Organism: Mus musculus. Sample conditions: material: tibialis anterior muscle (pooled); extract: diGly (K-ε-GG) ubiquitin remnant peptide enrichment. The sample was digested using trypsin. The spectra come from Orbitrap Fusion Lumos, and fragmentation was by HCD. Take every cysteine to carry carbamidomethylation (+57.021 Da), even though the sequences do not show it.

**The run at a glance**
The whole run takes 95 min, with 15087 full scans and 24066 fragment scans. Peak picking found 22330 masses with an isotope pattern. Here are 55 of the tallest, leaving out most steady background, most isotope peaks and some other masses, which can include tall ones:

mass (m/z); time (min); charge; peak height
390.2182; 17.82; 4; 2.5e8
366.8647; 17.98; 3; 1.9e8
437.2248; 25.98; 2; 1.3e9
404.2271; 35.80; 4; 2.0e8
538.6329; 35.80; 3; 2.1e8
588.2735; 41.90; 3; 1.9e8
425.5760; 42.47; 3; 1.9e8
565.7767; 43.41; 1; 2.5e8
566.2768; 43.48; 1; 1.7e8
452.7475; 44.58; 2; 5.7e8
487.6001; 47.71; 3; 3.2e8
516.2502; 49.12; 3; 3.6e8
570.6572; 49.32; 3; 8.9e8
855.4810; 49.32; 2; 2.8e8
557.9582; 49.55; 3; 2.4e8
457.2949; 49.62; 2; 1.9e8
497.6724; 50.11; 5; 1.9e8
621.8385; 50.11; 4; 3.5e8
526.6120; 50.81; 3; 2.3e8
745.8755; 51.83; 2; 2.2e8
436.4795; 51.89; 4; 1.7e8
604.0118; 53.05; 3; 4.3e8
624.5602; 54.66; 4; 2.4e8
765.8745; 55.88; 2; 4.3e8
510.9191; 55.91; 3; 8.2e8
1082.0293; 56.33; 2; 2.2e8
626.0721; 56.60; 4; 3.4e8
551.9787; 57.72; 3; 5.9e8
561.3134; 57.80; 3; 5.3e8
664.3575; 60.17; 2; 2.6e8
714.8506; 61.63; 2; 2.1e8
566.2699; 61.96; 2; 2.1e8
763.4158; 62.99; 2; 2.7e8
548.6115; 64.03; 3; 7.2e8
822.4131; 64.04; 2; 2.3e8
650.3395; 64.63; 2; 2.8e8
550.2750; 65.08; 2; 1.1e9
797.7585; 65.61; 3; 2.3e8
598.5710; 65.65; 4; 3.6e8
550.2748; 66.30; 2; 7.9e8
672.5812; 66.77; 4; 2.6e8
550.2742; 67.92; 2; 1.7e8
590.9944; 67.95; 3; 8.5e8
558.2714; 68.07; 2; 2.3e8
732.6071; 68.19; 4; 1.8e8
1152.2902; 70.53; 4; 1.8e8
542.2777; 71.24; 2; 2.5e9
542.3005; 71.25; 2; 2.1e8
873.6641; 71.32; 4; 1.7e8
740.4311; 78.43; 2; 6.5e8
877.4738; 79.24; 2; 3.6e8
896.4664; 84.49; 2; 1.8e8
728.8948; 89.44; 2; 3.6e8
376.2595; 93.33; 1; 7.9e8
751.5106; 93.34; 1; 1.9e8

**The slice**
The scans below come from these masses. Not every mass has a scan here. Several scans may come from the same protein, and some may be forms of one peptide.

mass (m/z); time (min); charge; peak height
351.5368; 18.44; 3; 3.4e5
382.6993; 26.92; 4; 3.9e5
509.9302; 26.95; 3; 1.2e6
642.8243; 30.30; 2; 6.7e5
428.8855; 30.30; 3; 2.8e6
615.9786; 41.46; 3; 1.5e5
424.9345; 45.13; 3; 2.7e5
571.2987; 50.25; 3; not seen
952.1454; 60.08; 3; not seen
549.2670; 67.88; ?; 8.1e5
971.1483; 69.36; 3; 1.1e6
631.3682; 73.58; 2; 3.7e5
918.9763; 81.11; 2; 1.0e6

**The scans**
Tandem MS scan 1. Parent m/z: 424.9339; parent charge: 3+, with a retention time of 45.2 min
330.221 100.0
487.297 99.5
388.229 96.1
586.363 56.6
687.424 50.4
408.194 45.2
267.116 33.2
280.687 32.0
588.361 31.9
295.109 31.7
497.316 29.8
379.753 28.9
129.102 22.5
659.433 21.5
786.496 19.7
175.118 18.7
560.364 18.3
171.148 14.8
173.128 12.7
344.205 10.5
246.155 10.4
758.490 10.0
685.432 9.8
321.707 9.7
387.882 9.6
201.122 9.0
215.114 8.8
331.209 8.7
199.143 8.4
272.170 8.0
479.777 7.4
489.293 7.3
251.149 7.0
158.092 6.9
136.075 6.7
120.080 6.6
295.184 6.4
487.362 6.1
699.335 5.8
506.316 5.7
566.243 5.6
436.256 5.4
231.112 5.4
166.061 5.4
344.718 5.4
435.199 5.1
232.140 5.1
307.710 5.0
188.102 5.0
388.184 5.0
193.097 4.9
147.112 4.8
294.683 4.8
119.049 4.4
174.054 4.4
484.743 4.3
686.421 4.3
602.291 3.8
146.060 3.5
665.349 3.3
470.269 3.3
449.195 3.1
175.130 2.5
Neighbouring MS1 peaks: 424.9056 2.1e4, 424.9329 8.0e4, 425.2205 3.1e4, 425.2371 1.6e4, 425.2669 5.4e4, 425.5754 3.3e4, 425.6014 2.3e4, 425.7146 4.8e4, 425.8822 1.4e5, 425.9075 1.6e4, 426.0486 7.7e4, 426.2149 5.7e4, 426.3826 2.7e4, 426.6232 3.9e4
Ranked matches:
* RKFGVVVVGVGR, confident, 99%
From: Biliverdin reductase A (Blvra, Q9CY64)
What each peak is: 120.080 = F immonium; 158.092 = y1-NH3; 171.148 = internal-VV-CO; 175.118 = y1; 199.143 = internal-VV; 215.114 = y2-NH3; 232.140 = y2; 294.683 = b5²⁺; 331.209 = y3; 388.229 = y4; 470.269 = y5-NH3; 487.297 = y5; 489.293 = b4; 560.364 = a5; 586.363 = y6; 588.361 = b5; 659.433 = a6; 685.432 = y7; 687.424 = b6; 786.496 = b7

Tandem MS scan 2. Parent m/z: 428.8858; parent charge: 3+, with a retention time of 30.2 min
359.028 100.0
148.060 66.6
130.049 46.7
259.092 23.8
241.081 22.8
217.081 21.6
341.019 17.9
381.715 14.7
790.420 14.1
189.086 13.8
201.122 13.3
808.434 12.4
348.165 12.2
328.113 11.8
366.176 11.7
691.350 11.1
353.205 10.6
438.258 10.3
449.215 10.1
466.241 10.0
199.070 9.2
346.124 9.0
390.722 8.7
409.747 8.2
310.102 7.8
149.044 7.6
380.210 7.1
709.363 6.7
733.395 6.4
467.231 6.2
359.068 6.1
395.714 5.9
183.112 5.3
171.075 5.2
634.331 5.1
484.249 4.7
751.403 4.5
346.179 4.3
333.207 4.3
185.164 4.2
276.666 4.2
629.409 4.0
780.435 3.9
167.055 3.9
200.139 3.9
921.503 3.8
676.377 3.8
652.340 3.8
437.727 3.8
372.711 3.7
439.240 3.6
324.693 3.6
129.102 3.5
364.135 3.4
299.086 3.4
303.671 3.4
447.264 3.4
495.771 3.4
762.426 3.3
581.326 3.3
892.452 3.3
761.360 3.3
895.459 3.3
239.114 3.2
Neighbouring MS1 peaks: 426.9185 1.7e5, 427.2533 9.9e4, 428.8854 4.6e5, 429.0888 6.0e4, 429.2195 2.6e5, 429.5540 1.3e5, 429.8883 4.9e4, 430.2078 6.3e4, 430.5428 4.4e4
Ranked matches:
* EVHTK[GG]VISEE, confident, 99%
From: Myosin-4 (Myh4, Q5SX39)
What each peak is: 130.049 = y1-H2O; 148.060 = y1; 201.122 = a2; 259.092 = y2-H2O; 346.124 = y3-H2O; 346.179 = b5-H2O²⁺; 348.165 = b3-H2O; 364.135 = y3; 366.176 = b3; 395.714 = b6-H2O²⁺; 449.215 = b4-H2O; 467.231 = b4; 495.771 = b8-H2O²⁺; 691.350 = b5-H2O; 709.363 = b5; 780.435 = a6; 790.420 = b6-H2O; 808.434 = b6; 921.503 = b7

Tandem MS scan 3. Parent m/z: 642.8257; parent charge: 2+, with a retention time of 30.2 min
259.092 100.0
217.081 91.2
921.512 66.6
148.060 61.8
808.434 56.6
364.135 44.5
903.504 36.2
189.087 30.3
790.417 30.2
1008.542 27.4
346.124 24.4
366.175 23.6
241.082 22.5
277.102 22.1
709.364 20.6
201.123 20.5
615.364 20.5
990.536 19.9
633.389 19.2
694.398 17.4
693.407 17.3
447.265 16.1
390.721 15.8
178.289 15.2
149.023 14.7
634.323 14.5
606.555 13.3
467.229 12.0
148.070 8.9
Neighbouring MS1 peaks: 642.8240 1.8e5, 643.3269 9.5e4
The same neutral mass as scan 2, at another charge and at about the same time. Shared peaks include that scan's b3, b5, b6, b7, y1 and y3.
Ranked matches:
* EVHTK[GG]VISEE, confident, 99%
From: Myosin-4 (Myh4, Q5SX39)
What each peak is: 148.060 = y1; 189.087 = internal-SE-CO; 201.123 = a2; 217.081 = internal-SE; 259.092 = y2-H2O; 277.102 = y2; 346.124 = y3-H2O; 364.135 = y3; 366.175 = b3; 709.364 = b5; 790.417 = b6-H2O; 808.434 = b6; 903.504 = b7-H2O; 921.512 = b7; 990.536 = b8-H2O; 1008.542 = b8

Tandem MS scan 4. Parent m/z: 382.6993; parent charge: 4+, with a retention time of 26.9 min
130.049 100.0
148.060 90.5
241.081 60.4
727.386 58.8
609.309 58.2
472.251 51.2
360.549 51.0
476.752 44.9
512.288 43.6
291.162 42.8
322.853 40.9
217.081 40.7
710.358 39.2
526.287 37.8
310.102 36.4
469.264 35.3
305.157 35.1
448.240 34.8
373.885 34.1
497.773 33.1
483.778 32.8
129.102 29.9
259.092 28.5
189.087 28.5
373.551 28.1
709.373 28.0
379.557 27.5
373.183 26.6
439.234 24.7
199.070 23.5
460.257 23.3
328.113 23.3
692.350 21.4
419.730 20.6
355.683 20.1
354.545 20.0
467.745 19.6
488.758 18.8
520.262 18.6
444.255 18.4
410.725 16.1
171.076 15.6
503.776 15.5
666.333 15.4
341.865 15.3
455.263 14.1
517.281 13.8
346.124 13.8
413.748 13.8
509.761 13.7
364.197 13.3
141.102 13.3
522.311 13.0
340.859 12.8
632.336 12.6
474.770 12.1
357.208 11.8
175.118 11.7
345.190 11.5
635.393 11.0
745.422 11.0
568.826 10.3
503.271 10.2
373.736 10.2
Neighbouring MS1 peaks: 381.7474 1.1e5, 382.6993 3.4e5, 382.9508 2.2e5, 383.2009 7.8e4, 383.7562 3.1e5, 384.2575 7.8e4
Compared with scan 2, the neutral mass is about 243.13 Da heavier. Shared peaks include that scan's y1. Moved by the same mass: that scan's b3 to 609.309 (b5 here), b4 to 710.358 (b6 here).
Ranked matches:
* SREVHTK[GG]VISEE, confident, 99%
From: Myosin-4 (Myh4, Q5SX39)
What each peak is: 130.049 = y1-H2O; 148.060 = y1; 259.092 = y2-H2O; 305.157 = b5²⁺; 345.190 = a3; 346.124 = y3-H2O; 355.683 = b6²⁺; 373.183 = b3; 444.255 = a4; 467.745 = b7-H2O²⁺; 472.251 = b4; 476.752 = b7²⁺; 517.281 = b8-H2O²⁺; 526.287 = b8²⁺; 609.309 = b5; 692.350 = b6-H2O; 710.358 = b6

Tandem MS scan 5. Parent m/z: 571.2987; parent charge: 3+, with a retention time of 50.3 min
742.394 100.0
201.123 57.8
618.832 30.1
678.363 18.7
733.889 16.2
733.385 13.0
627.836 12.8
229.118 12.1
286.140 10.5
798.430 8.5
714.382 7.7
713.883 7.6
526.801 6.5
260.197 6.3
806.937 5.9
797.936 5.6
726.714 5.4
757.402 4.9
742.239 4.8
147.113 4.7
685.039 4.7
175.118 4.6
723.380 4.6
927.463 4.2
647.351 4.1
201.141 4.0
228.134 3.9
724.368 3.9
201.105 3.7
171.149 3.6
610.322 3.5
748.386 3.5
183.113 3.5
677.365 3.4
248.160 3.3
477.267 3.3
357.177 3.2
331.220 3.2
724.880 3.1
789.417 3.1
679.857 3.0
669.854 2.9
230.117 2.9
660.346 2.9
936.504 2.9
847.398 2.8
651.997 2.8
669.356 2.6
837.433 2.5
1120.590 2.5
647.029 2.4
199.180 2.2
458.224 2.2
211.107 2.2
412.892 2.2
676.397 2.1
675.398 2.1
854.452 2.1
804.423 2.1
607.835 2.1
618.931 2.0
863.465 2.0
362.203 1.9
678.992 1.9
Ranked matches:
* DLGATW[Oxidation]VVLGHSERR, fairly confident, 90%
From: Triosephosphate isomerase (Tpi1, P17751)
What each peak is: 175.118 = y1; 201.123 = a2; 211.107 = b2-H2O; 229.118 = b2; 286.140 = b3; 331.220 = y2; 357.177 = b4; 458.224 = b5; 477.267 = y8²⁺; 526.801 = y9²⁺; 618.832 = y10-H2O²⁺; 627.836 = y10²⁺; 669.356 = y11-H2O²⁺; 669.854 = y11-NH3²⁺; 678.363 = y11²⁺; 713.883 = y12²⁺; 714.382 = y12²⁺ 13C; 733.385 = y13-H2O²⁺; 733.889 = y13-H2O²⁺ 13C; 742.394 = y13²⁺; 837.433 = y7-NH3; 854.452 = y7; 936.504 = y8-NH3

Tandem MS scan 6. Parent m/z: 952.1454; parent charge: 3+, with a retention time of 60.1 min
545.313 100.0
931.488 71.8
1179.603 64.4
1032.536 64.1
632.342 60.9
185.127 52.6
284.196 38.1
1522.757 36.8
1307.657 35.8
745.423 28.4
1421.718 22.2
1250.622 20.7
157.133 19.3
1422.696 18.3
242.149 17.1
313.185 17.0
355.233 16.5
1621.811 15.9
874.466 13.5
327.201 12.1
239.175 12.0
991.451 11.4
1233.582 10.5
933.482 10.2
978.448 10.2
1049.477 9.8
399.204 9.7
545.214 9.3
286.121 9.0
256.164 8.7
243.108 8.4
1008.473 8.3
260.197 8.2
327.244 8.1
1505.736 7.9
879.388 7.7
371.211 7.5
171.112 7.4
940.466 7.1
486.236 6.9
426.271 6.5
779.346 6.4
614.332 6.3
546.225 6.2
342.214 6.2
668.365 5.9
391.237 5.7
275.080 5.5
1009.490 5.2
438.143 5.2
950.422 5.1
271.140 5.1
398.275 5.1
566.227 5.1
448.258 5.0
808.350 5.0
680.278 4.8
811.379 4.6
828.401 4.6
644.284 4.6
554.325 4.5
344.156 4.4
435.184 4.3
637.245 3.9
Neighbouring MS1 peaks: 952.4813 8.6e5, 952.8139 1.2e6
Ranked matches:
* IAVAAQNCYK[GG]VTNGAFTGEISPGMIK, confident, 99%
From: Triosephosphate isomerase (Tpi1, P17751)
What each peak is: 157.133 = a2; 171.112 = internal-AV; 185.127 = b2; 242.149 = internal-AVA; 243.108 = internal-QN; 260.197 = y2; 271.140 = internal-AAQ; 275.080 = internal-NC; 284.196 = b3; 286.121 = internal-PGM; 313.185 = internal-AVAA; 342.214 = internal-K[GG]V; 344.156 = internal-TNGA; 355.233 = b4; 391.237 = y3; 398.275 = a5; 399.204 = internal-PGMI; 426.271 = b5; 435.184 = internal-FTGE; 438.143 = internal-NCY; 448.258 = y4; 545.313 = y5; 554.325 = b6; 614.332 = y6-H2O; 632.342 = y6; 668.365 = b7; 680.278 = internal-NCYK[GG]; 745.423 = y7; 811.379 = b8-NH3; 828.401 = b8; 874.466 = y8; 931.488 = y9; 991.451 = b9; 1032.536 = y10; 1179.603 = y11; 1233.582 = b10; 1250.622 = y12; 1307.657 = y13; 1421.718 = y14; 1505.736 = y15-NH3; 1522.757 = y15; 1621.811 = y16

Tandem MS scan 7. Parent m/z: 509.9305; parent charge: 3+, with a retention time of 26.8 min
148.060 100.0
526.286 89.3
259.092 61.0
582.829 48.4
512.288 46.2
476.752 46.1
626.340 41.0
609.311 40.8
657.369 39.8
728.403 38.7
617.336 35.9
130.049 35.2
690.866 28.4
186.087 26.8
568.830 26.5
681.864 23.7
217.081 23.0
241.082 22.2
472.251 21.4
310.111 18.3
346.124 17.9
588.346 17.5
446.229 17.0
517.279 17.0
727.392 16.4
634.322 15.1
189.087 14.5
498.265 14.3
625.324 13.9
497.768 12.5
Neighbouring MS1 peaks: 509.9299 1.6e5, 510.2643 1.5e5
The same neutral mass as scan 4, at another charge and at about the same time. The peaks in common include scan 4's b4, b5, b7²⁺, b8²⁺ and y1.
Ranked matches:
* SREVHTK[GG]VISEE, confident, 99%
From: Myosin-4 (Myh4, Q5SX39)
What each peak is: 130.049 = y1-H2O; 148.060 = y1; 189.087 = internal-SE-CO; 217.081 = internal-SE; 259.092 = y2-H2O; 346.124 = y3-H2O; 472.251 = b4; 476.752 = b7²⁺; 517.279 = b8-H2O²⁺; 526.286 = b8²⁺; 582.829 = b9²⁺; 609.311 = b5; 617.336 = b10-H2O²⁺; 626.340 = b10²⁺; 681.864 = b11-H2O²⁺; 690.866 = b11²⁺

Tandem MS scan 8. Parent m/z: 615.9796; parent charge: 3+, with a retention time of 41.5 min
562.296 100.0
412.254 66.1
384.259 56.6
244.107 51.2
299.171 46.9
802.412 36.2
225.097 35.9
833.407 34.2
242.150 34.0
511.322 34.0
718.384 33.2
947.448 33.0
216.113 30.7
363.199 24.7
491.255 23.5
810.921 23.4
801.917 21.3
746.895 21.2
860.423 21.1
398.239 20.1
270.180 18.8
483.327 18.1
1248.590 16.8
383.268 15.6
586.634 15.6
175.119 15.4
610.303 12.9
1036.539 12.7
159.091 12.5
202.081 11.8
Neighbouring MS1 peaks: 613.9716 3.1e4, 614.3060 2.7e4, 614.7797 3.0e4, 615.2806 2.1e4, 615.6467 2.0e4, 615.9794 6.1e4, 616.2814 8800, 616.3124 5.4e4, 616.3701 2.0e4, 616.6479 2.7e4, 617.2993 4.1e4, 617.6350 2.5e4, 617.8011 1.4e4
Ranked matches:
* GWLK[GG]SNVNDGVAQSTR, confident, 99%
From: Triosephosphate isomerase (Tpi1, P17751)
What each peak is: 159.091 = W immonium; 175.119 = y1; 202.081 = internal-SN; 216.113 = a2; 244.107 = b2; 299.171 = internal-VAQ; 363.199 = y3; 491.255 = y4; 562.296 = y5; 610.303 = prec-NH3³⁺; 718.384 = y7; 801.917 = y14²⁺; 802.412 = y14²⁺ 13C; 833.407 = y8; 947.448 = y9

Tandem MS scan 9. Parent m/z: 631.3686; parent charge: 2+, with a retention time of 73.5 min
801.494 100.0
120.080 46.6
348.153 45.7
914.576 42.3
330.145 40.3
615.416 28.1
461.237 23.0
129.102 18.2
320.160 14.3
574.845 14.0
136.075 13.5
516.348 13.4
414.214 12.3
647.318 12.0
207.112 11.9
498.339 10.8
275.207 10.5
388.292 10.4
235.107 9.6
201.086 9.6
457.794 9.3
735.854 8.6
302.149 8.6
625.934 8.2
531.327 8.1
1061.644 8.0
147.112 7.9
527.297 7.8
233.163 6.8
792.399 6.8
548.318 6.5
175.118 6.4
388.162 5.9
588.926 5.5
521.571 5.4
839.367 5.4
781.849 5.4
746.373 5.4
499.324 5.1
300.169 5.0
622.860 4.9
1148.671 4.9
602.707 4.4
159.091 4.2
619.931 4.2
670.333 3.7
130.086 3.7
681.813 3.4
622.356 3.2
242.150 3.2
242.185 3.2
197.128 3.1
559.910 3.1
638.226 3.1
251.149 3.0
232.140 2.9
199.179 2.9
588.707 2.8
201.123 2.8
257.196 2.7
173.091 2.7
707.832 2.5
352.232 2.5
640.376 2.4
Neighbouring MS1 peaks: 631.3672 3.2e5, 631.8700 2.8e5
Ranked matches:
* [Acetyl]-ASFIWVQLKK, confident, 99%
From: Programmed cell death 6-interacting protein (Pdcd6ip, Q9WU78)
What each peak is: 120.080 = F immonium; 129.102 = y1-H2O; 130.086 = y1-NH3; 147.112 = y1; 159.091 = W immonium; 173.091 = a2; 201.086 = b2; 207.112 = internal-SF-CO; 235.107 = internal-SF; 242.150 = internal-QL; 242.185 = internal-LK; 257.196 = y2-H2O; 275.207 = y2; 300.169 = internal-IW; 320.160 = a3; 330.145 = b3-H2O; 348.153 = b3; 388.292 = y3; 414.214 = internal-WVQ; 457.794 = y7²⁺; 461.237 = b4; 498.339 = y4-H2O; 499.324 = y4-NH3; 516.348 = y4; 527.297 = internal-IWVQ; 531.327 = y8²⁺; 574.845 = y9²⁺; 615.416 = y5; 622.356 = prec-H2O²⁺; 622.860 = prec-H2O²⁺ 13C; 647.318 = b5; 801.494 = y6; 914.576 = y7; 1061.644 = y8; 1148.671 = y9

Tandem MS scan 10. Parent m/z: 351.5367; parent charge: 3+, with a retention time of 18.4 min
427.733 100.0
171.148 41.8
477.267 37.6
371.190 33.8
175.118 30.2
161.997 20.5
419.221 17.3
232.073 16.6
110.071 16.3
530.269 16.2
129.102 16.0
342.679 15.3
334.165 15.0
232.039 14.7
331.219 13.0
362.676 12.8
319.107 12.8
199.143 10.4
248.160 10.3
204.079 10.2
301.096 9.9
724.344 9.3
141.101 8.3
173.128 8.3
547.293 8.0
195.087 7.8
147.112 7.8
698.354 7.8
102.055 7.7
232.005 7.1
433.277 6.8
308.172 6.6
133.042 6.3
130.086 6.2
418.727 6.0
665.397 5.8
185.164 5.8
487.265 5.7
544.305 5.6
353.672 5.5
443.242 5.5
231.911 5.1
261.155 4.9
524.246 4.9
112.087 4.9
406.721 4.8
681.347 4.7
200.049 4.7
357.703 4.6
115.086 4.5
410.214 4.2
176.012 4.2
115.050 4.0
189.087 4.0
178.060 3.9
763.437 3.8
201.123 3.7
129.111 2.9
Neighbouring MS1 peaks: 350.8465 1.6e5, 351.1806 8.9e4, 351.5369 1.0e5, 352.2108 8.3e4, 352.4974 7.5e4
Relative to scan 5, the neutral mass is about 659.29 Da lighter. The peaks in common include scan 5's y1, y2 and y8²⁺.
Ranked matches:
* VVLGHSERR, confident, 99%
From: Triosephosphate isomerase (Tpi1, P17751)
What each peak is: 102.055 = E immonium; 110.071 = H immonium; 112.087 = R-NH3 immonium; 171.148 = a2; 175.118 = y1; 195.087 = internal-GH; 199.143 = b2; 308.172 = internal-LGH; 331.219 = y2; 334.165 = y5-NH3²⁺; 342.679 = y5²⁺; 362.676 = y6-NH3²⁺; 371.190 = y6²⁺; 418.727 = y7-H2O²⁺; 419.221 = y7-NH3²⁺; 427.733 = y7²⁺; 477.267 = y8²⁺; 530.269 = y4-NH3; 547.293 = y4; 724.344 = y6-NH3

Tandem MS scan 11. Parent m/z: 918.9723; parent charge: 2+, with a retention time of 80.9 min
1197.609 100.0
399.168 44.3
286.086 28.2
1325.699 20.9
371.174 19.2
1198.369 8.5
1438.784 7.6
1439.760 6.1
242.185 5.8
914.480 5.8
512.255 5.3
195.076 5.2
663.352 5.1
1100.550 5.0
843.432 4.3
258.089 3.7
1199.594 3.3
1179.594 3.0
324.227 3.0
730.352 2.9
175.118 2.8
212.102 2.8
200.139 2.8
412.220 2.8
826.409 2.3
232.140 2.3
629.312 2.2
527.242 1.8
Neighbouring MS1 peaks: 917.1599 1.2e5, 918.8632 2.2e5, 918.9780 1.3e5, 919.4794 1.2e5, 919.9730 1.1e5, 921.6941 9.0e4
Ranked matches: no confident match

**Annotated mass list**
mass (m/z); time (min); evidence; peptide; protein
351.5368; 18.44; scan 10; VVLGHSERR; Tpi1
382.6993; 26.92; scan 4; SREVHTK[GG]VISEE; Myh4
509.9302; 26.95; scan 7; SREVHTK[GG]VISEE; Myh4
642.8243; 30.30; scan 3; EVHTK[GG]VISEE; Myh4
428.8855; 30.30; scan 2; EVHTK[GG]VISEE; Myh4
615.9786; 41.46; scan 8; GWLK[GG]SNVNDGVAQSTR; Tpi1
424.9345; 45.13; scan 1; RKFGVVVVGVGR; Blvra
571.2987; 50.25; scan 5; DLGATW[Oxidation]VVLGHSERR; Tpi1
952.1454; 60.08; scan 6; IAVAAQNCYK[GG]VTNGAFTGEISPGMIK; Tpi1
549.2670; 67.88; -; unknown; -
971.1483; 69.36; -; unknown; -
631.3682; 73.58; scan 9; [Acetyl]-ASFIWVQLKK; Pdcd6ip
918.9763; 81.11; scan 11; unknown; -

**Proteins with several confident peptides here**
- Scans 2, 3, 4 and 7: 2 peptides of Myosin-4 (Myh4, Q5SX39). These scans cover residues 1928-1939 of its 1939 residues.
- Scans 5, 6, 8 and 10: 4 peptides of Triosephosphate isomerase (Tpi1, P17751). These scans cover residues 60-100 and 191-206 of its 249 residues.